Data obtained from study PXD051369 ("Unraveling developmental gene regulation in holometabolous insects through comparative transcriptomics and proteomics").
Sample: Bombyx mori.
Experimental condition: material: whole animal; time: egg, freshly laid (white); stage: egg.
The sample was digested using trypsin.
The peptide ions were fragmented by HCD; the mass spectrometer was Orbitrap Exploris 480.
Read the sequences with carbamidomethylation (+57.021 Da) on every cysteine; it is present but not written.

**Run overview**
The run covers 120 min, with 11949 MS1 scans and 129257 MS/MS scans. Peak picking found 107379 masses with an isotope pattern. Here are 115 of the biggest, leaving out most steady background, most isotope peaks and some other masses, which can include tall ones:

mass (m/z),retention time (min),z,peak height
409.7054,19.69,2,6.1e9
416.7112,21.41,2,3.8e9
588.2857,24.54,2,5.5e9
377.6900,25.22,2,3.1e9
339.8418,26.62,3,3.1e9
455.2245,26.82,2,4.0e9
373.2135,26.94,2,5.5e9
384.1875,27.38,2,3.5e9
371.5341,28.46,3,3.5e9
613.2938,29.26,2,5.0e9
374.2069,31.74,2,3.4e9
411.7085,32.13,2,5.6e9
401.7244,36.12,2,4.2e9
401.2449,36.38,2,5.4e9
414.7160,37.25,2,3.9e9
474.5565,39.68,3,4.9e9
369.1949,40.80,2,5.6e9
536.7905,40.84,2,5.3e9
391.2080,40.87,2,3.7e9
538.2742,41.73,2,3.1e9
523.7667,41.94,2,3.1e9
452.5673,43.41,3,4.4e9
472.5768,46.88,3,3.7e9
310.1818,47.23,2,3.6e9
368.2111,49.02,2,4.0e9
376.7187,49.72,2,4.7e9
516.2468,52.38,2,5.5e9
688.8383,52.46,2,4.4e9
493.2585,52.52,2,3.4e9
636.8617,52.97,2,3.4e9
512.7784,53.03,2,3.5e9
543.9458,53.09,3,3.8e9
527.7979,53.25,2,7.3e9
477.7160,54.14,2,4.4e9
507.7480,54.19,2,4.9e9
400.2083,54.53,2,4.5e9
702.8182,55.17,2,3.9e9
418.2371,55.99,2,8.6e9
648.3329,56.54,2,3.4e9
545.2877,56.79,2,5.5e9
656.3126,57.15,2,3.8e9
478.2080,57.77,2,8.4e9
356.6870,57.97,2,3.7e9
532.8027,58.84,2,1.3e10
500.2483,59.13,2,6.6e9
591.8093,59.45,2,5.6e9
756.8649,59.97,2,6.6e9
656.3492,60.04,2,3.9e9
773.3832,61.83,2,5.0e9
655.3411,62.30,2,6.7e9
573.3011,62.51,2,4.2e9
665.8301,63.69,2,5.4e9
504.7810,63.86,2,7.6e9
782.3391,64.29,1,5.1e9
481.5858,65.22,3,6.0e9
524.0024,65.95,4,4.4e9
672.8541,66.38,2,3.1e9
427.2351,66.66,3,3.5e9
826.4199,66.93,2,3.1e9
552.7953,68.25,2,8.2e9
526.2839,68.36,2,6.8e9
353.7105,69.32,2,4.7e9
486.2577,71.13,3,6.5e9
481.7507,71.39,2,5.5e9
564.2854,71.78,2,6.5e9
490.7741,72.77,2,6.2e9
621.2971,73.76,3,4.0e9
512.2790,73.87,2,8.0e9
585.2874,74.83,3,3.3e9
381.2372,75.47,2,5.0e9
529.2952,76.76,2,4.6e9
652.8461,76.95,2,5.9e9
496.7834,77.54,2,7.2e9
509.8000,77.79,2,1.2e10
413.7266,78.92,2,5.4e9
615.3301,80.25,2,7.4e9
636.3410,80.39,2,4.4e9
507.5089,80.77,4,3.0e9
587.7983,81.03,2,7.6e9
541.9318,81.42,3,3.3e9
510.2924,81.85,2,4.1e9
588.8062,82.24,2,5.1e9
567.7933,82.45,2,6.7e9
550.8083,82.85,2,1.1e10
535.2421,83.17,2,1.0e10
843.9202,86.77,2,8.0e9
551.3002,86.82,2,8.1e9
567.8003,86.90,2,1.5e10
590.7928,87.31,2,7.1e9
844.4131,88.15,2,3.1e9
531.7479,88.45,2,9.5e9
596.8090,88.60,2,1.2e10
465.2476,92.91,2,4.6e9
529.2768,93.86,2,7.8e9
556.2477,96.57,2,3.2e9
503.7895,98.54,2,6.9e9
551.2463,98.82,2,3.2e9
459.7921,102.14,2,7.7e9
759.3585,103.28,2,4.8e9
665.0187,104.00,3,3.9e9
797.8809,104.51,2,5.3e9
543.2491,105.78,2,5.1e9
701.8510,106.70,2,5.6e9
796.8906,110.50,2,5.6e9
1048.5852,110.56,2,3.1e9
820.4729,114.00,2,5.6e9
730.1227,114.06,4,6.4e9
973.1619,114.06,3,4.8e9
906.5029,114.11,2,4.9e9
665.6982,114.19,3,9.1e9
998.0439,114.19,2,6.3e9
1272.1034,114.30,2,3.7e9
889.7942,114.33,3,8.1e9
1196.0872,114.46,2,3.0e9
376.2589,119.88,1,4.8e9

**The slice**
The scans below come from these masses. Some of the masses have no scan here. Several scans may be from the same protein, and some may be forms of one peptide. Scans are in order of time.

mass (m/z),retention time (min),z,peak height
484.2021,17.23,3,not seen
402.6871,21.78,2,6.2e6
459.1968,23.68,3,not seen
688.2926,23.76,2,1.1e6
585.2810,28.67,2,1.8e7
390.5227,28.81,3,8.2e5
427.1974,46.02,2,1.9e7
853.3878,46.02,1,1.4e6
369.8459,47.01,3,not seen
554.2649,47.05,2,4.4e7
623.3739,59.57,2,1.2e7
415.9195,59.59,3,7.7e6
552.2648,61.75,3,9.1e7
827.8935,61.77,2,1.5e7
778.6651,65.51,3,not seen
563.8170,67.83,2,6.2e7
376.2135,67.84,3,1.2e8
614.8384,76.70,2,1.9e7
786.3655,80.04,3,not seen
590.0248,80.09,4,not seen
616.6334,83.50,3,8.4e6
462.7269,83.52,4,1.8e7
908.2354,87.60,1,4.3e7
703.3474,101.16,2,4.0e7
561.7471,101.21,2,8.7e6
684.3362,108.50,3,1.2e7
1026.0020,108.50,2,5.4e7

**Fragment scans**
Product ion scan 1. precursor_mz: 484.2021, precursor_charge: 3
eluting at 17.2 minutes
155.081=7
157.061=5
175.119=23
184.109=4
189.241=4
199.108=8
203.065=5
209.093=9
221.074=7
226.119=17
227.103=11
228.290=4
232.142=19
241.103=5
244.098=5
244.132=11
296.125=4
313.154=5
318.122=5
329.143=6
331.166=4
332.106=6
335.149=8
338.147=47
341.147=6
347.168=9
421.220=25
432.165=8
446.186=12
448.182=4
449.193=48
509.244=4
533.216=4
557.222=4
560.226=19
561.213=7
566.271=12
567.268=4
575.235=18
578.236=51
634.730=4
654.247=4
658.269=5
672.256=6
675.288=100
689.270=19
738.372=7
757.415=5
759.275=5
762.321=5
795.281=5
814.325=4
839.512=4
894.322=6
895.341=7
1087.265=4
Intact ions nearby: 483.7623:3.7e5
Annotation: 175.12 y1+ +R; 335.15 y2+ +C; 449.19 y3+ +N; 578.24 y4+ +E; 675.29 y5+ +P; 338.15 y5++; 762.32 y6+ +S; 244.13 b2+ +DK; 331.17 b3+ +S; 446.19 b4+ +D; 575.24 b5+ +E; 689.27 b6+ +N; 318.12 y2-NH3+; 432.17 y3-NH3+; 560.23 y4-H2O+; 561.21 y4-NH3+; 658.27 y5-NH3+; 329.14 y5-H2O++; 226.12 b2-H2O+; 227.10 b2-NH3+; 313.15 b3-H2O+; 557.22 b5-H2O+; 672.26 b6-NH3+; 759.28 b7-NH3+; 203.07 internal SD; 332.11 internal SDE; 341.15 internal PEN
Interpretation: DKSDENSPENCR
Match probability: 99%
Runners-up: none close

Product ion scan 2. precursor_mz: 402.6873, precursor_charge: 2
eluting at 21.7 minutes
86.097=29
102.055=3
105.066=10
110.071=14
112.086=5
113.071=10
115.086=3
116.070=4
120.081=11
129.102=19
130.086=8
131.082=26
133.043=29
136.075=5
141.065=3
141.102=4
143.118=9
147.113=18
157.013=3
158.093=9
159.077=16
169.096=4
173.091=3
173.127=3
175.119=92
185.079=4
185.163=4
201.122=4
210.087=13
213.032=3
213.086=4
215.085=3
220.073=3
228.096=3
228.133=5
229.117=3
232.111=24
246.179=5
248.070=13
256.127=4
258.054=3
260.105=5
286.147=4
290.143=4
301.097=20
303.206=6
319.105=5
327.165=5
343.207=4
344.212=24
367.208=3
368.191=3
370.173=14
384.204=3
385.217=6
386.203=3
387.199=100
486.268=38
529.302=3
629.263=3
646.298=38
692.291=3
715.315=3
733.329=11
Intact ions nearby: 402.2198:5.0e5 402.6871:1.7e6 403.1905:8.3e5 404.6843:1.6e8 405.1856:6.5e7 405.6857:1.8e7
Annotation: 175.12 y1+ +R; 290.14 y2+ +D; 387.20 y3+ +P; 486.27 y4+ +V; 646.30 y5+ +C; 733.33 y6+ +S; 159.08 b2+ +AS; 319.11 b3+ +C; 158.09 y1-NH3+; 370.17 y3-NH3+; 715.32 y6-H2O+; 141.07 b2-H2O+; 301.10 b3-H2O+; 131.08 a2+; 213.09 internal PD; 220.07 internal SC-CO; 232.11 internal CV-CO; 248.07 internal SC; 260.11 internal CV; 112.09 R-NH3 immonium; 133.04 C(cam) immonium
Interpretation: ASCVPDR
Match probability: 99%
Runners-up: none close

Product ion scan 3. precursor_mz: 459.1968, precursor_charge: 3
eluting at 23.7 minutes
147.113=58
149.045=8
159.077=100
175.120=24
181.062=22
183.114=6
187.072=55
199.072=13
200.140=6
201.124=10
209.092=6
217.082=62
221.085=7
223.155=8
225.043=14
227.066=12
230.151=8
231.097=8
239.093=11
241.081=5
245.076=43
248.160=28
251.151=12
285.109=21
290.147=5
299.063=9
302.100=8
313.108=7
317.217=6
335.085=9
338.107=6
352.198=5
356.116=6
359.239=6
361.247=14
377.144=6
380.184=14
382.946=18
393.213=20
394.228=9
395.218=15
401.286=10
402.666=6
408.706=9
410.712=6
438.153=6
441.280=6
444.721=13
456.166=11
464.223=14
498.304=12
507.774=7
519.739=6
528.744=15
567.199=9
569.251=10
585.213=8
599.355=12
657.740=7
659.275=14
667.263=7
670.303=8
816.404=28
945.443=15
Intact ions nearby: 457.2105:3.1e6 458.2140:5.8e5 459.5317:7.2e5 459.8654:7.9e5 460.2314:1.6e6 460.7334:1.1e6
Annotation: 147.11 y1+ +K; 248.16 y2+ +T; 361.25 y3+ +I; 498.30 y4+ +H; 599.36 y5+ +T; 816.40 y7+ +GC; 408.71 y7++; 945.44 y8+ +E; 187.07 b2+ +GE; 302.10 b3+ +D; 230.15 y2-H2O+; 464.22 y8-H2O++; 528.74 y9-H2O++; 159.08 a2+; 352.20 internal THI; 456.17 internal GCTH
Interpretation: GEDEEGCTHITK
Match probability: 99%
Runners-up: none close

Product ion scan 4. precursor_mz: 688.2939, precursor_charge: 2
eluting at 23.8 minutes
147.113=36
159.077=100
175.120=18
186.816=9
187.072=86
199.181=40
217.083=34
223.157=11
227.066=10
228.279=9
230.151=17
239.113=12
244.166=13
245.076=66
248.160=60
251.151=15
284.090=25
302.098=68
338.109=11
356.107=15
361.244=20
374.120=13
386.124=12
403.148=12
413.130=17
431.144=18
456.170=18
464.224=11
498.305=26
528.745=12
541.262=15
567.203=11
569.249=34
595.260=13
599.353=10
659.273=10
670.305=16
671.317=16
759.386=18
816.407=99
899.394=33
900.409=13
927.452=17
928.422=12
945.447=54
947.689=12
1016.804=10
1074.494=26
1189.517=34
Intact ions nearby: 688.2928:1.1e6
The same neutral mass as scan 3, at another charge and at about the same time. The peaks in common include that scan's b3+, y1+, y2+, y3+, y4+, y5+, y7+ and y8+.
Annotation: 147.11 y1+ +K; 248.16 y2+ +T; 361.24 y3+ +I; 498.31 y4+ +H; 599.35 y5+ +T; 759.39 y6+ +C; 816.41 y7+ +G; 945.45 y8+ +E; 1074.49 y9+ +E; 1189.52 y10+ +D; 595.26 y10++; 187.07 b2+ +GE; 302.10 b3+ +D; 431.14 b4+ +E; 230.15 y2-H2O+; 927.45 y8-H2O+; 928.42 y8-NH3+; 464.22 y8-H2O++; 528.75 y9-H2O++; 284.09 b3-H2O+; 413.13 b4-H2O+; 159.08 a2+; 403.15 a4+; 217.08 internal ED-CO; 223.16 internal HI-CO; 227.07 internal ED-H2O; 239.11 internal TH; 245.08 internal ED; 251.15 internal HI; 356.11 internal EDE-H2O; 374.12 internal EDE; 456.17 internal GCTH
Interpretation: GEDEEGCTHITK
Match probability: 99%
Runners-up: none close

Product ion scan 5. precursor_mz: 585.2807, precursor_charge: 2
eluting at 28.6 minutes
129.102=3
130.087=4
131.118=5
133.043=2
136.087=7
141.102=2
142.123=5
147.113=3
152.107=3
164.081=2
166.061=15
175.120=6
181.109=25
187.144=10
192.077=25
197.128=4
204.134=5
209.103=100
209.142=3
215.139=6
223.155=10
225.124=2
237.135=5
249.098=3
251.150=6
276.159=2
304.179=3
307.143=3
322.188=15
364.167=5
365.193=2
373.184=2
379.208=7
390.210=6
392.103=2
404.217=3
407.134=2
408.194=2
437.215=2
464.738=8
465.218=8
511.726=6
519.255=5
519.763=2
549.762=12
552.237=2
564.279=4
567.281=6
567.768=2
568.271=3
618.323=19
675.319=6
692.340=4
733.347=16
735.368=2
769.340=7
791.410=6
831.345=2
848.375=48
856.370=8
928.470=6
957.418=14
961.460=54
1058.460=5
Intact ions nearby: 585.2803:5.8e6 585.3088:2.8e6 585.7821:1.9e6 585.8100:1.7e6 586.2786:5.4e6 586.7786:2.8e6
Annotation: 175.12 y1+ +R; 390.21 y3+ +NT; 519.26 y4+ +E; 618.32 y5+ +V; 733.35 y6+ +D; 848.38 y7+ +D; 961.46 y8+ +I; 549.76 y9++ +H; 209.10 b2+ +AH; 322.19 b3+ +I; 437.22 b4+ +D; 552.24 b5+ +D; 373.18 y3-NH3+; 831.35 y7-NH3+; 304.18 b3-H2O+; 181.11 a2+; 223.16 internal HI-CO; 251.15 internal HI
Interpretation: AHIDDVENTR
Match probability: 99%
Runners-up: none close
Looks chimeric with: LTTSSDYQEK/2 at m/z 586.28, with 147.11 y1+; 215.14 b2+; 404.22 y3+; 567.28 y4+; 769.34 y6+; 856.37 y7+; 957.42 y8+; 1058.46 y9+

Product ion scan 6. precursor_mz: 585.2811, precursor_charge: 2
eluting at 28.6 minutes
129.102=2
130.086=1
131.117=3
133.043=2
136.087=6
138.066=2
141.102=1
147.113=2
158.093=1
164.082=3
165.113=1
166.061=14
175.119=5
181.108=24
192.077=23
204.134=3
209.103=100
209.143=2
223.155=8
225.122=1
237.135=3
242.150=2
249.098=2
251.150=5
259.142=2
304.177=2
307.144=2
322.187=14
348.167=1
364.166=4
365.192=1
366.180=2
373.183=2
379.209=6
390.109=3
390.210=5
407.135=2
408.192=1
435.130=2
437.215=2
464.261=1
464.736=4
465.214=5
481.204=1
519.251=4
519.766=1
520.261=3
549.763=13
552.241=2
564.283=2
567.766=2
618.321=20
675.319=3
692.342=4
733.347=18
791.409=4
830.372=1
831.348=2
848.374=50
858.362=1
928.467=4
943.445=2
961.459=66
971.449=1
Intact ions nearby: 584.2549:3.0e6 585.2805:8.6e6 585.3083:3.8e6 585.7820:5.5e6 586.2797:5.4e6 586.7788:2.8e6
The same precursor as scan 5 and at about the same time. Recurring here: that scan's y1+, y3+, y4+, y5+, y6+, y7+, y8+ and y9++.
Annotation: 175.12 y1+ +R; 390.21 y3+ +NT; 519.25 y4+ +E; 618.32 y5+ +V; 733.35 y6+ +D; 848.37 y7+ +D; 961.46 y8+ +I; 549.76 y9++ +H; 209.10 b2+ +AH; 322.19 b3+ +I; 437.22 b4+ +D; 552.24 b5+ +D; 158.09 y1-NH3+; 259.14 y2-NH3+; 373.18 y3-NH3+; 831.35 y7-NH3+; 943.45 y8-H2O+; 304.18 b3-H2O+; 181.11 a2+; 223.16 internal HI-CO; 251.15 internal HI; 366.18 internal HID; 481.20 internal HIDD
Interpretation: AHIDDVENTR
Match probability: 99%
Runners-up: none close

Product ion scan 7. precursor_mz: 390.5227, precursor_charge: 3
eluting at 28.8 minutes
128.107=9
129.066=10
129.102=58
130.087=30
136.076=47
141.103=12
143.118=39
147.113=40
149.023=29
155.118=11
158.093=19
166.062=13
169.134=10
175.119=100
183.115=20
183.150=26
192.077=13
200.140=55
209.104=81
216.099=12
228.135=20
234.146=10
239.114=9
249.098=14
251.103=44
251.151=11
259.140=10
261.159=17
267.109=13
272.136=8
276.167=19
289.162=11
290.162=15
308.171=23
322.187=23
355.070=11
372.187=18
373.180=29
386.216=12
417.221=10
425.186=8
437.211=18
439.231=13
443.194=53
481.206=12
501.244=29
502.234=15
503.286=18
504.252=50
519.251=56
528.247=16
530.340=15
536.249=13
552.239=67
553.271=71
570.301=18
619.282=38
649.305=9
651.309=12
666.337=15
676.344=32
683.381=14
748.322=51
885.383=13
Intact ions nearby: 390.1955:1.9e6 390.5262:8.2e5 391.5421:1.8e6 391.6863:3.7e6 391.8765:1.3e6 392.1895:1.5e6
The same neutral mass as scan 5, at another charge and at about the same time. The peaks in common include scan 5's b2+, b3+, b4+, b5+, y1+ and y4+.
Annotation: 175.12 y1+ +R; 276.17 y2+ +T; 519.25 y4+ +EN; 209.10 b2+ +AH; 322.19 b3+ +I; 437.21 b4+ +D; 552.24 b5+ +D; 651.31 b6+ +V; 158.09 y1-NH3+; 259.14 y2-NH3+; 373.18 y3-NH3+; 501.24 y4-H2O+; 481.21 internal HIDD
Interpretation: AHIDDVENTR
Match probability: 99%
Runners-up: none close

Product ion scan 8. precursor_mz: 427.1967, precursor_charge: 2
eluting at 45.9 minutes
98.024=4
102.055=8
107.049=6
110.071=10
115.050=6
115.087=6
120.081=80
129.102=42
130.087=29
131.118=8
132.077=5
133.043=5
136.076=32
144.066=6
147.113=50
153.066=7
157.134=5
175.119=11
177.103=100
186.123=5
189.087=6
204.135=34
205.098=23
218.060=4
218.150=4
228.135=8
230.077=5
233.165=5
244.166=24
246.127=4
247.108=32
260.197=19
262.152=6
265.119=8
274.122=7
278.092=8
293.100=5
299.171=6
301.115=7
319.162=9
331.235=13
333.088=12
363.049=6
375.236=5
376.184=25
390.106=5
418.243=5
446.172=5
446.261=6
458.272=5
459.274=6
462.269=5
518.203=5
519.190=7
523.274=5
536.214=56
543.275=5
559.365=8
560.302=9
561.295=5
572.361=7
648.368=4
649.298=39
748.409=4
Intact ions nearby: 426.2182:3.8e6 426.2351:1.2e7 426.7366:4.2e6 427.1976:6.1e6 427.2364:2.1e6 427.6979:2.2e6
Annotation: 147.11 y1+ +K; 204.14 y2+ +G; 319.16 y3+ +D; 376.18 y4+ +G; 536.21 y5+ +C; 649.30 y6+ +L; 205.10 b2+ +GF; 129.10 y1-H2O+; 130.09 y1-NH3+; 186.12 y2-H2O+; 518.20 y5-H2O+; 519.19 y5-NH3+; 177.10 a2+; 218.06 internal CG; 230.08 internal GDG; 246.13 internal LC-CO; 274.12 internal LC; 333.09 internal CGD; 390.11 internal CGDG; 446.17 internal LCGD; 120.08 F immonium; 133.04 C(cam) immonium
Interpretation: GFLCGDGK
Match probability: 99%
Runners-up: none close

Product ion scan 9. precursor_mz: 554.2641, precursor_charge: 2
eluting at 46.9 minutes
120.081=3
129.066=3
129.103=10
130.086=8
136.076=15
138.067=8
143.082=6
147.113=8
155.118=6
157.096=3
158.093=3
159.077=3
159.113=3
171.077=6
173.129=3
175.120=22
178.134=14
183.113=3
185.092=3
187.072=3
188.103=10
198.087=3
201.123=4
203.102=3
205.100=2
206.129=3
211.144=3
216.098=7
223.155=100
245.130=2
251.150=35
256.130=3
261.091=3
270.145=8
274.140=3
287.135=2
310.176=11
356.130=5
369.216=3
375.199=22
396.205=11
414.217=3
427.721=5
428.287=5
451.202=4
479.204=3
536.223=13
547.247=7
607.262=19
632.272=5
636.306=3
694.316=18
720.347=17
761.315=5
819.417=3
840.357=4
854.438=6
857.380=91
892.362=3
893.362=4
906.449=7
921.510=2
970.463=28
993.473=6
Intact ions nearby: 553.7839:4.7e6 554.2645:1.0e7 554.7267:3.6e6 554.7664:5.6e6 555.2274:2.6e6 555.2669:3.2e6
Annotation: 175.12 y1+ +R; 375.20 y3+ +AE; 547.25 y5+ +GD; 694.32 y6+ +F; 857.38 y7+ +Y; 970.46 y8+ +I; 251.15 b2+ +HI; 414.22 b3+ +Y; 158.09 y1-NH3+; 287.14 y2-NH3+; 840.36 y7-NH3+; 396.21 b3-H2O+; 223.16 a2+; 159.08 internal DA-CO; 187.07 internal DA; 120.08 F immonium; 136.08 Y immonium
Interpretation: HIYFGDAER
Match probability: 99%
Runners-up: none close
Looks chimeric with: ISSVLAGGSCR/2 at m/z 553.78, with 201.12 b2+; 479.20 y4+; 536.22 y5+; 607.26 y6+; 720.35 y7+; 819.42 y8+; 906.45 y9+; 993.47 y10+

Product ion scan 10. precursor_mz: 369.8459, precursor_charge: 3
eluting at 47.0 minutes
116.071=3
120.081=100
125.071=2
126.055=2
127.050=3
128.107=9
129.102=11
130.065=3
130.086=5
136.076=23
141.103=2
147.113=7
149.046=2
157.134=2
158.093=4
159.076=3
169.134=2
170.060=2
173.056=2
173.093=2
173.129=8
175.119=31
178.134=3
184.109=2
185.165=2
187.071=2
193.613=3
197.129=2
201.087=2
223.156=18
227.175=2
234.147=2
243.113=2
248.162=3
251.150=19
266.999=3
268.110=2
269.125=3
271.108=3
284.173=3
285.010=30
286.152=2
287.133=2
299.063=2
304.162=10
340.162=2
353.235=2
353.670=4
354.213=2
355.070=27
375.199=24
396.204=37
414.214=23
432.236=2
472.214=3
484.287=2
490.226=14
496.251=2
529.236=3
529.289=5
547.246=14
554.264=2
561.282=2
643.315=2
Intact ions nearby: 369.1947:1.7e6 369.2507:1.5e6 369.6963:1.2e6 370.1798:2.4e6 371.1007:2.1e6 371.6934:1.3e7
Same neutral mass as scan 9, in a different charge state and at about the same time. Shared peaks include scan 9's b2+, b3+, y1+, y3+ and y5+.
Annotation: 175.12 y1+ +R; 304.16 y2+ +E; 375.20 y3+ +A; 490.23 y4+ +D; 547.25 y5+ +G; 251.15 b2+ +HI; 414.21 b3+ +Y; 561.28 b4+ +F; 158.09 y1-NH3+; 286.15 y2-H2O+; 287.13 y2-NH3+; 472.21 y4-H2O+; 529.24 y5-H2O+; 396.20 b3-H2O+; 223.16 a2+; 554.26 parent++; 159.08 internal DA-CO; 173.06 internal GD; 173.09 internal AE-CO; 187.07 internal DA; 201.09 internal AE; 120.08 F immonium; 136.08 Y immonium
Interpretation: HIYFGDAER
Match probability: 99%
Runners-up: none close

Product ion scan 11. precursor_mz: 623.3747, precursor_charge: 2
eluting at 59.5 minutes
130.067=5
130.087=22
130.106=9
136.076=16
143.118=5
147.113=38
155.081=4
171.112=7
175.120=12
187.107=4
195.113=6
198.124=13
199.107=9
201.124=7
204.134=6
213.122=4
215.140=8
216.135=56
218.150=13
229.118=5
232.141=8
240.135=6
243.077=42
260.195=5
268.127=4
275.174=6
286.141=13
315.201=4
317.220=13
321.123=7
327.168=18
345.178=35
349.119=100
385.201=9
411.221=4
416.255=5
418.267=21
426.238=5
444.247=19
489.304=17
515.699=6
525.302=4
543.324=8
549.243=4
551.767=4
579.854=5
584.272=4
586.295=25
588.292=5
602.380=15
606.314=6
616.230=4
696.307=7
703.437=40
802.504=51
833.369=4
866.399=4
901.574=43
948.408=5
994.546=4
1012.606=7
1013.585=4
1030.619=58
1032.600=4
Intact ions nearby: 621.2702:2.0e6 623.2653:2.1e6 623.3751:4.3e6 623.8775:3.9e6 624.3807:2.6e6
Annotation: 147.11 y1+ +K; 260.20 y2+ +I; 317.22 y3+ +G; 418.27 y4+ +T; 489.30 y5+ +A; 703.44 y7+ +TL; 802.50 y8+ +V; 901.57 y9+ +V; 1030.62 y10+ +E; 579.85 y11++ +K; 216.14 b2+ +SK; 345.18 b3+ +E; 444.25 b4+ +V; 130.09 y1-NH3+; 1012.61 y10-H2O+; 1013.59 y10-NH3+; 198.12 b2-H2O+; 199.11 b2-NH3+; 327.17 b3-H2O+; 426.24 b4-H2O+; 525.30 b5-H2O+; 416.26 a4+; 143.12 internal GI-CO; 171.11 internal GI; 201.12 internal VT; 215.14 internal TL; 229.12 internal EV
Interpretation: SKEVVTLATGIK
Match probability: 99%
Runners-up: none close

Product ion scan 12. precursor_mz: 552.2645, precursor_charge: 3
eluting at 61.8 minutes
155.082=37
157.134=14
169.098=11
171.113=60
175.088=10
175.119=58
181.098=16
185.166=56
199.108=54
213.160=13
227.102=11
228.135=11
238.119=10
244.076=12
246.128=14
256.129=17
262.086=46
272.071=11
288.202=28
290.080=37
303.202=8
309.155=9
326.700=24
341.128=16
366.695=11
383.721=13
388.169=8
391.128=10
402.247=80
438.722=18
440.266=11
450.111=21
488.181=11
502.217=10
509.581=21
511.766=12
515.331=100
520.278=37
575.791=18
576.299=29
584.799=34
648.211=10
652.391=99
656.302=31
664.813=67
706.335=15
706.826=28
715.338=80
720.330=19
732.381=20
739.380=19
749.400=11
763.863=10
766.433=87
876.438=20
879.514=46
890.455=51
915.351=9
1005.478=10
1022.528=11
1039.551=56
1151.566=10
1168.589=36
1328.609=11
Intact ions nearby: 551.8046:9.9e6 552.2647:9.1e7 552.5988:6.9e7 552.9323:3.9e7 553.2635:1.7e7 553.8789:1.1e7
Annotation: 175.12 y1+ +R; 288.20 y2+ +L; 402.25 y3+ +N; 515.33 y4+ +L; 652.39 y5+ +H; 326.70 y5++; 766.43 y6+ +N; 383.72 y6++; 879.51 y7+ +L; 440.27 y7++; 1039.55 y8+ +C; 520.28 y8++; 1168.59 y9+ +E; 584.80 y9++; 1328.61 y10+ +C; 664.81 y10++; 715.34 y11++ +T; 763.86 y12++ +P; 509.58 y12+++; 749.40 y6-NH3+; 1022.53 y8-NH3+; 511.77 y8-NH3++; 1151.57 y9-NH3+; 575.79 y9-H2O++; 656.30 y10-NH3++; 706.34 y11-H2O++; 706.83 y11-NH3++; 309.16 b4-H2O+; 155.08 internal GP; 171.11 internal PT-CO; 181.10 internal PT-H2O; 199.11 internal PT; 228.14 internal LN; 238.12 internal GPT-H2O; 244.08 internal TC-H2O; 256.13 internal GPT; 262.09 internal TC; 272.07 internal CE-H2O; 290.08 internal CE; 391.13 internal TCE; 450.11 internal CEC; 488.18 internal PTCE; 648.21 internal PTCEC
Interpretation: AGPTCECLNHLNLR
Match probability: 99%
Runners-up: none close

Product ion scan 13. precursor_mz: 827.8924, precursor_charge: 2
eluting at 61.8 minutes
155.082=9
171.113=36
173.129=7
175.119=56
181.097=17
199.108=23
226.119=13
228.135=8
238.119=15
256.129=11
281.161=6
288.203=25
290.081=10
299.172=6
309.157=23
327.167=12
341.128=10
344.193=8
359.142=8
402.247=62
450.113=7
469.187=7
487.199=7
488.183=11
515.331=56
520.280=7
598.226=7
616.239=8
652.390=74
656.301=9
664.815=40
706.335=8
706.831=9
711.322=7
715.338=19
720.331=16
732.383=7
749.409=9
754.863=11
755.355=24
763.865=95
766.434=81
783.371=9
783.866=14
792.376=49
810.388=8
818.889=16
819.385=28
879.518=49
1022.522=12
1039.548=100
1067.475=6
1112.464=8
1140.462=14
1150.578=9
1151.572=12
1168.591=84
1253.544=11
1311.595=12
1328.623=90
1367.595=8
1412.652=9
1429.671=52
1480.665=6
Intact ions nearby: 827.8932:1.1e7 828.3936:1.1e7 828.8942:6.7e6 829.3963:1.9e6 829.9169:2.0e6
Same neutral mass as scan 12, in a different charge state and at about the same time. The peaks in common include scan 12's y7+, y8+, y8++, y9+, y10+, y10++, y11++ and y12++.
Annotation: 175.12 y1+ +R; 288.20 y2+ +L; 402.25 y3+ +N; 515.33 y4+ +L; 652.39 y5+ +H; 766.43 y6+ +N; 879.52 y7+ +L; 1039.55 y8+ +C; 520.28 y8++; 1168.59 y9+ +E; 1328.62 y10+ +C; 664.82 y10++; 1429.67 y11+ +T; 715.34 y11++; 763.87 y12++ +P; 792.38 y13++ +G; 226.12 b3+ +AGP; 327.17 b4+ +T; 487.20 b5+ +C; 616.24 b6+ +E; 1140.46 b10+; 1253.54 b11+ +L; 1367.60 b12+ +N; 1480.67 b13+ +L; 749.41 y6-NH3+; 1022.52 y8-NH3+; 1150.58 y9-H2O+; 1151.57 y9-NH3+; 1311.60 y10-NH3+; 656.30 y10-NH3++; 1412.65 y11-NH3+; 706.34 y11-H2O++; 706.83 y11-NH3++; 754.86 y12-H2O++; 755.36 y12-NH3++; 783.37 y13-H2O++; 783.87 y13-NH3++; 309.16 b4-H2O+; 469.19 b5-H2O+; 598.23 b6-H2O+; 299.17 a4+; 1112.46 a10+; 818.89 parent-H2O++; 819.39 parent-NH3++; 155.08 internal GP; 171.11 internal PT-CO; 181.10 internal PT-H2O; 199.11 internal PT; 228.14 internal LN; 238.12 internal GPT-H2O; 256.13 internal GPT; 290.08 internal CE; 341.13 internal PTC-H2O; 359.14 internal PTC; 450.11 internal CEC; 488.18 internal PTCE
Interpretation: AGPTCECLNHLNLR
Match probability: 99%
Runners-up: none close

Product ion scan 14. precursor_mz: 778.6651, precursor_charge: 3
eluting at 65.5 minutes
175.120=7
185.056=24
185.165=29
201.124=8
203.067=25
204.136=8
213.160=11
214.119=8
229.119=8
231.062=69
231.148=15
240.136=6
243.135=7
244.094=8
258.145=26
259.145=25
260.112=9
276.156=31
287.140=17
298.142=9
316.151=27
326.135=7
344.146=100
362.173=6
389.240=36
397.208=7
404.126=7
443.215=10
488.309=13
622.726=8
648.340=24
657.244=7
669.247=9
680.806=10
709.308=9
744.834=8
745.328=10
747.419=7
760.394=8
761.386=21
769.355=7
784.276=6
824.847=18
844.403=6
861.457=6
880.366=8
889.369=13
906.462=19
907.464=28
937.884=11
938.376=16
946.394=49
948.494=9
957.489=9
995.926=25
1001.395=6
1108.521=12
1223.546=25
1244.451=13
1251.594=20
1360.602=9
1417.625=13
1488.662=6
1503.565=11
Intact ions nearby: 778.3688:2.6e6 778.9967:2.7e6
Annotation: 276.16 y2+ +EK; 389.24 y3+ +L; 488.31 y4+ +V; 648.34 y5+ +C; 861.46 y7+ +NV; 1108.52 y9+ +CS; 1223.55 y10+ +D; 1360.60 y11+ +H; 680.81 y11++; 1417.63 y12+ +G; 709.31 y12++; 1488.66 y13+ +A; 744.83 y13++; 824.85 y14++ +C; 889.37 y15++ +E; 946.39 y16++ +N; 995.93 y17++ +V; 231.06 b2+ +DD; 344.15 b3+ +L; 443.22 b4+ +V; 258.15 y2-H2O+; 880.37 y15-H2O++; 937.88 y16-NH3++; 326.14 b3-H2O+; 203.07 a2+; 316.15 a3+; 185.17 internal LV-CO; 201.12 internal DL-CO; 213.16 internal LV; 214.12 internal VN; 229.12 internal DL; 243.14 internal LE; 244.09 internal NE; 404.13 internal NEC
Interpretation: DDLVNECAGHDCSNVCVLEK
Match probability: 99%
Runners-up: none close

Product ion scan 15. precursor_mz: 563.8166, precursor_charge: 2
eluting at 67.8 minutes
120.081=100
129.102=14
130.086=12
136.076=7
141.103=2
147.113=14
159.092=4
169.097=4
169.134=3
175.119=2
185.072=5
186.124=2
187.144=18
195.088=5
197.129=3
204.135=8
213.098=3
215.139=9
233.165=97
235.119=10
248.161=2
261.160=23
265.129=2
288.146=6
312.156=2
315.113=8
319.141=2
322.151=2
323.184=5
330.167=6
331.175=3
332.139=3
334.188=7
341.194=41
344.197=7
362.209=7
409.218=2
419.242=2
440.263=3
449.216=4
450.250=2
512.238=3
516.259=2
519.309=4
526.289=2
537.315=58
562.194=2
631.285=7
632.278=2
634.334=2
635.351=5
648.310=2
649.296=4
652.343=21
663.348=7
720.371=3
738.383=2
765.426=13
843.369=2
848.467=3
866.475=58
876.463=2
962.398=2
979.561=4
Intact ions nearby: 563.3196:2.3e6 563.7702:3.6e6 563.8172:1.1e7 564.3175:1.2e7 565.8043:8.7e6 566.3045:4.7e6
Annotation: 147.11 y1+ +K; 204.14 y2+ +G; 341.19 y3+ +H; 440.26 y4+ +V; 537.32 y5+ +P; 652.34 y6+ +D; 765.43 y7+ +L; 866.48 y8+ +T; 979.56 y9+ +I; 261.16 b2+ +FI; 362.21 b3+ +T; 129.10 y1-H2O+; 130.09 y1-NH3+; 186.12 y2-H2O+; 323.18 y3-H2O+; 634.33 y6-H2O+; 848.47 y8-H2O+; 344.20 b3-H2O+; 233.17 a2+; 169.13 internal PV-CO; 187.14 internal IT-CO; 195.09 internal HG; 197.13 internal PV; 215.14 internal IT; 312.16 internal DPV; 330.17 internal TLD; 334.19 internal PVH; 449.22 internal DPVH; 120.08 F immonium
Interpretation: FITLDPVHGK
Match probability: 99%
Runners-up: none close

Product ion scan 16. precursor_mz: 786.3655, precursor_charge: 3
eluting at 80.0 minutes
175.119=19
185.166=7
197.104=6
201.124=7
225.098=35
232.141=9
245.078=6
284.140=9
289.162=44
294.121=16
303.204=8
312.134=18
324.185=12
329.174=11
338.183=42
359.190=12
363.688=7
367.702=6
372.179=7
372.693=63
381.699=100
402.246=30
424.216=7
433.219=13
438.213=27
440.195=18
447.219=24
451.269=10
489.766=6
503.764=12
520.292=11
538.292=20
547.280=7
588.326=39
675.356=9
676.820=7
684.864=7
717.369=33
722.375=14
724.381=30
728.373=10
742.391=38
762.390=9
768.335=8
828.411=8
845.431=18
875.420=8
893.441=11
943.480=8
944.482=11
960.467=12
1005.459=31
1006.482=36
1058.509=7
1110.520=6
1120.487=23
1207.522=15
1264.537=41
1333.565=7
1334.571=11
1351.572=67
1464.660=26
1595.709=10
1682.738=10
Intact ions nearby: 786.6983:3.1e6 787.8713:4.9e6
Annotation: 175.12 y1+ +R; 232.14 y2+ +G; 289.16 y3+ +G; 402.25 y4+ +L; 588.33 y5+ +W; 717.37 y6+ +E; 359.19 y6++; 845.43 y7+ +Q; 1005.46 y8+ +C; 1120.49 y9+ +D; 1207.52 y10+ +S; 1264.54 y11+ +G; 1351.57 y12+ +S; 1464.66 y13+ +L; 1595.71 y14+ +M; 1682.74 y15+ +S; 1110.52 y20++; 225.10 b2+ +HS; 338.18 b3+ +L; 451.27 b4+ +L; 538.29 b5+ +S; 675.36 b6+ +H; 762.39 b7+ +S; 381.70 b7++; 893.44 b8+ +M; 447.22 b8++; 503.76 b9++ +L; 547.28 b10++ +S; 676.82 b13++ +GSD; 828.41 y7-NH3+; 1333.57 y12-H2O+; 520.29 b5-H2O+; 329.17 b6-H2O++; 372.69 b7-H2O++; 875.42 b8-H2O+; 438.21 b8-H2O++; 197.10 a2+; 201.12 internal SL; 1334.57 y12-H2O+ 13C
Interpretation: HSLLSHSMLSGSDCQEWLGGR
Match probability: 99%
Runners-up: none close

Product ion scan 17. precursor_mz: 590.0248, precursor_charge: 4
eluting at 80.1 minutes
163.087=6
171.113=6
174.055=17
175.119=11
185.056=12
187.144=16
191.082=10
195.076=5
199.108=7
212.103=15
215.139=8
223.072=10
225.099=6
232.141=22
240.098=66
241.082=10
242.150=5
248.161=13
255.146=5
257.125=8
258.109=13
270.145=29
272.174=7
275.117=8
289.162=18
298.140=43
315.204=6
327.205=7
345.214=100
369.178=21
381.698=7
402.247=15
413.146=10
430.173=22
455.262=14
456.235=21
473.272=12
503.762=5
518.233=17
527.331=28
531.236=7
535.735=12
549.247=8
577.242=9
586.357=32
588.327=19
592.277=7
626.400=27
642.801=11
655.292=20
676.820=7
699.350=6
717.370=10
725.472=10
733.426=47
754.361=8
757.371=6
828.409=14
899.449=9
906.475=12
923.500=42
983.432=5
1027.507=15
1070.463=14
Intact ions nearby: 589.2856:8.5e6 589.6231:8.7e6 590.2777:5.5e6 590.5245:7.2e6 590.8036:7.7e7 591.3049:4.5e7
The same neutral mass as scan 16, in a different charge state and at about the same time. The peaks in common include that scan's b9++, b13++, y1+, y2+, y3+, y4+, y5+ and y6+.
Annotation: 175.12 y1+ +R; 232.14 y2+ +G; 289.16 y3+ +G; 402.25 y4+ +L; 588.33 y5+ +W; 717.37 y6+ +E; 225.10 b2+ +HS; 381.70 b7++; 503.76 b9++ +ML; 676.82 b13++; 828.41 y7-NH3+
Interpretation: HSLLSHSMLSGSDCQEWLGGR
Match probability: 90%
Runners-up: none close

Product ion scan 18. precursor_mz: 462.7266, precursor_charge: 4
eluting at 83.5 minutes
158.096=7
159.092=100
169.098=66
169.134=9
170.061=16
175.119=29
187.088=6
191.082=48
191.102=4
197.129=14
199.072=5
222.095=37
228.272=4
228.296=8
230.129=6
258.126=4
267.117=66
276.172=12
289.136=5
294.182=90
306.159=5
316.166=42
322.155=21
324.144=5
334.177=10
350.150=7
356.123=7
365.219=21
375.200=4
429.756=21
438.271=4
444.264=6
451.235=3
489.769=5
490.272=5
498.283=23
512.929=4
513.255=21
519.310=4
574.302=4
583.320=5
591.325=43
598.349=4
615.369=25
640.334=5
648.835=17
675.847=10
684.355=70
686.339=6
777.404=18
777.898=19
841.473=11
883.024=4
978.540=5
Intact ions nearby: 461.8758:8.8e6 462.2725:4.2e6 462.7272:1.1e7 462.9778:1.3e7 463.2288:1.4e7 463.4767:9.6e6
Annotation: 175.12 y1+ +R; 306.16 y2+ +M; 615.37 y5+ +PVI; 429.76 y7++ +SR; 498.28 y8++ +H; 591.33 y9++ +W; 648.84 y10++ +D; 684.36 y11++ +A; 777.40 y12++ +W; 289.14 y2-NH3+; 598.35 y5-NH3+; 841.47 y7-NH3+; 978.54 y8-NH3+; 489.77 y8-NH3++; 640.33 y10-NH3++; 675.85 y11-NH3++; 267.12 a2+; 169.13 internal PV-CO; 197.13 internal PV; 230.13 internal WA-CO; 258.13 internal WA; 322.16 internal YW-CO; 324.14 internal WH; 350.15 internal YW; 159.09 W immonium; 490.27 y8-NH3++ 13C
Interpretation: MYWADWHSRPVIMR
Match probability: 99%
Runners-up: none close

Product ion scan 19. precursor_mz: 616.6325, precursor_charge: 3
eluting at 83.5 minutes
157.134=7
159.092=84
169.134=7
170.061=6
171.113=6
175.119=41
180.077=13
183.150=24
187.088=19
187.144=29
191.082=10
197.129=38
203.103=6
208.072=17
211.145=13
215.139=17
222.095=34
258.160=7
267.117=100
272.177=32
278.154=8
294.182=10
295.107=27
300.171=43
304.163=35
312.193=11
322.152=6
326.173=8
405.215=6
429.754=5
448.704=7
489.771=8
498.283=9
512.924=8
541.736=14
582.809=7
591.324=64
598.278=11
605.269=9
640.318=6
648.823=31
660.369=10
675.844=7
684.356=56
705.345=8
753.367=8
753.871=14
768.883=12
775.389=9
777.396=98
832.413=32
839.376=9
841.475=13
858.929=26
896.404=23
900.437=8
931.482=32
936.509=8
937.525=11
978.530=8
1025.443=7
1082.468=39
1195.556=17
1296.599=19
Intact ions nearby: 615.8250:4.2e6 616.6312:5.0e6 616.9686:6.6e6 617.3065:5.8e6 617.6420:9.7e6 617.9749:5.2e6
The same neutral mass as scan 18, at another charge and at about the same time. The peaks in common include scan 18's y1+, y7++, y8++, y9++, y11++ and y12++.
Annotation: 175.12 y1+ +R; 429.75 y7++; 498.28 y8++ +H; 591.32 y9++ +W; 684.36 y11++ +AD; 777.40 y12++ +W; 858.93 y13++ +Y; 841.48 y7-NH3+; 978.53 y8-NH3+; 489.77 y8-NH3++; 582.81 y9-NH3++; 640.32 y10-NH3++; 675.84 y11-NH3++; 768.88 y12-NH3++; 267.12 a2+; 169.13 internal PV-CO; 197.13 internal PV; 159.09 W immonium
Interpretation: MYWADWHSRPVIMR
Match probability: 99%
Runners-up: none close
Looks chimeric with: ITEPLTLGEGPHWDER/3 at m/z 617.31, with 215.14 b2+; 304.16 y2+; 605.27 y4+; 839.38 y6+; 896.40 y7+; 1025.44 y8+; 1082.47 y9+; 1195.56 y10+; 1296.60 y11+

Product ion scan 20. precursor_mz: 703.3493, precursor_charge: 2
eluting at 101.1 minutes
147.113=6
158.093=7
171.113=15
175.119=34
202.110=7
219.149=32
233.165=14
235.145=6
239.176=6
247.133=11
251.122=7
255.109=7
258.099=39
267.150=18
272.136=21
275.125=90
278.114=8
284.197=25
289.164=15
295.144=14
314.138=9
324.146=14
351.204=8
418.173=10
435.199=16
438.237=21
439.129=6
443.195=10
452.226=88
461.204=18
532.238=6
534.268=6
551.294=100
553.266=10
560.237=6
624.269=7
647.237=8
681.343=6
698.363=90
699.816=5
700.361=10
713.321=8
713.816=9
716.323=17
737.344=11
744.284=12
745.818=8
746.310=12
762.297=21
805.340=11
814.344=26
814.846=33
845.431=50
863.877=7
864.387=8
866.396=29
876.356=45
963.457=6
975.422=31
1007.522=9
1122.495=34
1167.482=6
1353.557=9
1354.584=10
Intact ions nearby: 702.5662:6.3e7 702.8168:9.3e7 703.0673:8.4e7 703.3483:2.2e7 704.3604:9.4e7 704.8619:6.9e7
Annotation: 147.11 y1+ +K; 351.20 y3+ +GF; 438.24 y4+ +S; 553.27 y5+ +D; 716.32 y6+ +Y; 876.36 y7+ +C; 975.42 y8+ +V; 1122.50 y9+ +F; 171.11 b2+ +GL; 284.20 b3+ +I
Interpretation: GLIFVCYDSGFK
Match probability: 90%
Runners-up: none close

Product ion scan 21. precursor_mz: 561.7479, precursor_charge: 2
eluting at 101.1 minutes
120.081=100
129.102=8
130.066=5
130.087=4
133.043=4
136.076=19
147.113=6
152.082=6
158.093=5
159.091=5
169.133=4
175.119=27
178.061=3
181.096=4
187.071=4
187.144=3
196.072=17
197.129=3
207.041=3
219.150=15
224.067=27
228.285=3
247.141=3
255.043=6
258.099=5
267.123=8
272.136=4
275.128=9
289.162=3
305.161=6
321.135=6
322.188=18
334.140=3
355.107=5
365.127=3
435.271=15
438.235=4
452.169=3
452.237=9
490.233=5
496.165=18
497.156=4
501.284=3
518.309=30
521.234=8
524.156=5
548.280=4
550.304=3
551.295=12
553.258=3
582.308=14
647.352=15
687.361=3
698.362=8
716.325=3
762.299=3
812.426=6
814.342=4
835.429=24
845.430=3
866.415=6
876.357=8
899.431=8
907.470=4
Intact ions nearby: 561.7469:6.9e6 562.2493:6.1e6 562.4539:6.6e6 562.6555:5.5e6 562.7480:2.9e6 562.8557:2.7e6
Relative to scan 20, this peptide measures about 283.20 Da lighter. Recurring here: that scan's y1+, y4+, y5+, y6+ and y7+.
Annotation: 147.11 y1+ +K; 438.24 y4+ +SGF; 553.26 y5+ +D; 716.33 y6+ +Y; 876.36 y7+ +C; 247.14 b2+ +FV; 129.10 y1-H2O+; 130.09 y1-NH3+; 219.15 a2+; 120.08 F immonium; 133.04 C(cam) immonium; 136.08 Y immonium
Interpretation: FVCYDSGFK
Match probability: 80%
Runners-up: none close

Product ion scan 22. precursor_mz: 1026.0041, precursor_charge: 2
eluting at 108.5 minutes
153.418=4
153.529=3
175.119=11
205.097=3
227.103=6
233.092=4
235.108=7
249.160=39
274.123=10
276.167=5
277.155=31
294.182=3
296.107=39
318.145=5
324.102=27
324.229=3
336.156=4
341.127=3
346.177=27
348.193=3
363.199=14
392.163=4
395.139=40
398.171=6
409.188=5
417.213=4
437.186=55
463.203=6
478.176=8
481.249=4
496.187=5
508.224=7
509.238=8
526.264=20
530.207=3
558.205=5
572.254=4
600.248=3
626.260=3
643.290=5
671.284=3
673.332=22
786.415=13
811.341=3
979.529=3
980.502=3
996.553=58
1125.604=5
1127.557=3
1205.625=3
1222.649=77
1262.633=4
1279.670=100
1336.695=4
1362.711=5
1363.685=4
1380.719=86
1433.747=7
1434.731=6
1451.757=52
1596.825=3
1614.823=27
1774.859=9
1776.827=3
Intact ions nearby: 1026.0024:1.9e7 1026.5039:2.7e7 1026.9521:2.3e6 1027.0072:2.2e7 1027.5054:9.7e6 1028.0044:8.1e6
Annotation: 175.12 y1+ +R; 276.17 y2+ +T; 363.20 y3+ +S; 526.26 y4+ +Y; 673.33 y5+ +F; 786.42 y6+ +L; 996.55 y8+ +PL; 1125.60 y9+ +E; 1222.65 y10+ +P; 1279.67 y11+ +G; 1380.72 y12+ +T; 1451.76 y13+ +A; 1614.82 y14+ +Y; 1774.86 y15+ +C; 277.16 b2+ +YL; 437.19 b3+ +C; 600.25 b4+ +Y; 671.28 b5+ +A; 346.18 y3-NH3+; 509.24 y4-NH3+; 979.53 y8-NH3+; 1205.63 y10-NH3+; 1262.63 y11-NH3+; 1362.71 y12-H2O+; 1363.69 y12-NH3+; 1433.75 y13-H2O+; 1434.73 y13-NH3+; 811.34 b7-H2O+; 249.16 a2+; 409.19 a3+; 572.25 a4+; 643.29 a5+; 227.10 internal PE; 235.11 internal YA; 274.12 internal LC; 296.11 internal CY-CO; 318.15 internal YAT-H2O; 324.10 internal CY; 324.23 internal PLL; 336.16 internal YAT; 395.14 internal CYA; 398.17 internal FYS; 496.19 internal CYAT; 508.22 internal LCYA
Interpretation: YLCYATGPEPLLFYSTR
Match probability: 99%
Runners-up: none close

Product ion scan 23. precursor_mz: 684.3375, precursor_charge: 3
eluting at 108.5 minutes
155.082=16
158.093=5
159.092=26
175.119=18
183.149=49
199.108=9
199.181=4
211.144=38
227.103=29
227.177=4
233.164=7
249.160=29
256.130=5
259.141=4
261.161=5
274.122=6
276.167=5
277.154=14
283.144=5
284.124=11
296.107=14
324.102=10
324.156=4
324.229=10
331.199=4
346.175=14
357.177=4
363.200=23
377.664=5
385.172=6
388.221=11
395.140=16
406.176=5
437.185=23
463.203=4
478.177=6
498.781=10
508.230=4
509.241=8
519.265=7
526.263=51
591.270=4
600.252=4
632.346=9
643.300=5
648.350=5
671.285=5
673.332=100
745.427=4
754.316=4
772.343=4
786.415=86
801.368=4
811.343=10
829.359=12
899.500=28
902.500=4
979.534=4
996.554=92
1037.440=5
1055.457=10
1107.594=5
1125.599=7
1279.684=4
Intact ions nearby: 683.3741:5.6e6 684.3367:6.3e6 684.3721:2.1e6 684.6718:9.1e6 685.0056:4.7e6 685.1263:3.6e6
The same neutral mass as scan 22, at another charge and at about the same time. Shared peaks include that scan's y2+, y3+, y4+, y5+, y6+, y8+, y9+ and y11+.
Annotation: 175.12 y1+ +R; 276.17 y2+ +T; 363.20 y3+ +S; 526.26 y4+ +Y; 673.33 y5+ +F; 786.42 y6+ +L; 899.50 y7+ +L; 996.55 y8+ +P; 498.78 y8++; 1125.60 y9+ +E; 1279.68 y11+ +GP; 277.15 b2+ +YL; 437.19 b3+ +C; 600.25 b4+ +Y; 671.29 b5+ +A; 772.34 b6+ +T; 829.36 b7+ +G; 1055.46 b9+ +PE; 158.09 y1-NH3+; 346.18 y3-NH3+; 509.24 y4-NH3+; 979.53 y8-NH3+; 1107.59 y9-H2O+; 259.14 b2-H2O+; 754.32 b6-H2O+; 811.34 b7-H2O+; 1037.44 b9-H2O+; 249.16 a2+; 155.08 internal GP; 183.15 internal PL-CO; 199.11 internal PE-CO; 199.18 internal LL-CO; 211.14 internal PL; 227.10 internal PE; 227.18 internal LL; 233.16 internal LF-CO; 256.13 internal TGP; 261.16 internal LF; 274.12 internal LC; 284.12 internal GPE; 296.11 internal CY-CO; 324.10 internal CY; 324.16 internal PEP; 324.23 internal PLL; 385.17 internal TGPE; 395.14 internal CYA
Interpretation: YLCYATGPEPLLFYSTR
Match probability: 99%
Runners-up: none close

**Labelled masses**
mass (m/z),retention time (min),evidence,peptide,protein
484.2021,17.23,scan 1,DKSDENSPENCR,EGF-like domain-containing protein (A0A8R2R6E2)
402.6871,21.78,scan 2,ASCVPDR,EGF-like domain-containing protein (A0A8R2R6E2)
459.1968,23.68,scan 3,GEDEEGCTHITK,a variant or close relative of EGF-like domain-containing protein (A0A8R2R6E2)
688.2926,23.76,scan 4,GEDEEGCTHITK,a variant or close relative of EGF-like domain-containing protein (A0A8R2R6E2)
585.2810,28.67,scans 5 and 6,AHIDDVENTR,EGF-like domain-containing protein (A0A8R2R6E2)
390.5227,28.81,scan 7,AHIDDVENTR,EGF-like domain-containing protein (A0A8R2R6E2)
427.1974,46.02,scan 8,GFLCGDGK,EGF-like domain-containing protein (A0A8R2R6E2)
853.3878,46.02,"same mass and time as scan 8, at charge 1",GFLCGDGK,EGF-like domain-containing protein (A0A8R2R6E2)
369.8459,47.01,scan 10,HIYFGDAER,EGF-like domain-containing protein (A0A8R2R6E2)
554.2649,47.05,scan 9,HIYFGDAER,EGF-like domain-containing protein (A0A8R2R6E2)
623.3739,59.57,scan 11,SKEVVTLATGIK,EGF-like domain-containing protein (A0A8R2R6E2)
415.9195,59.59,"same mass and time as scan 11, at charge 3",SKEVVTLATGIK,EGF-like domain-containing protein (A0A8R2R6E2)
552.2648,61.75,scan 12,AGPTCECLNHLNLR,EGF-like domain-containing protein (A0A8R2R6E2)
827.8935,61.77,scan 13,AGPTCECLNHLNLR,EGF-like domain-containing protein (A0A8R2R6E2)
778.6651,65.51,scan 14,DDLVNECAGHDCSNVCVLEK,a variant or close relative of EGF-like domain-containing protein (A0A8R2R6E2)
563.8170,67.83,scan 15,FITLDPVHGK,EGF-like domain-containing protein (A0A8R2R6E2)
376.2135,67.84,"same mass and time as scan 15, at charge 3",FITLDPVHGK,EGF-like domain-containing protein (A0A8R2R6E2)
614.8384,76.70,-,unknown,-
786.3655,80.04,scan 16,HSLLSHSMLSGSDCQEWLGGR,a variant or close relative of EGF-like domain-containing protein (A0A8R2R6E2)
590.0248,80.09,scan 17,HSLLSHSMLSGSDCQEWLGGR,a variant or close relative of EGF-like domain-containing protein (A0A8R2R6E2)
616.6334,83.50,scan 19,MYWADWHSRPVIMR,EGF-like domain-containing protein (A0A8R2R6E2)
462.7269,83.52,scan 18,MYWADWHSRPVIMR,EGF-like domain-containing protein (A0A8R2R6E2)
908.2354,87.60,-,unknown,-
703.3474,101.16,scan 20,GLIFVCYDSGFK,EGF-like domain-containing protein (A0A8R2R6E2)
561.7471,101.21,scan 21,FVCYDSGFK (uncertain),"EGF-like domain-containing protein (A0A8R2R6E2), if the peptide is right"
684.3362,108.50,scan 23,YLCYATGPEPLLFYSTR,EGF-like domain-containing protein (A0A8R2R6E2)
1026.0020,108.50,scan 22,YLCYATGPEPLLFYSTR,EGF-like domain-containing protein (A0A8R2R6E2)

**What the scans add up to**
- Scans 1, 2, 3, 4, 5, 6, 7, 8, 9, 10, 11, 12, 13, 14, 15, 16, 17, 18, 19, 20, 22 and 23: 14 peptides of EGF-like domain-containing protein (692651, A0A8R2R6E2) or of its close relatives. Scan 21 may belong here too.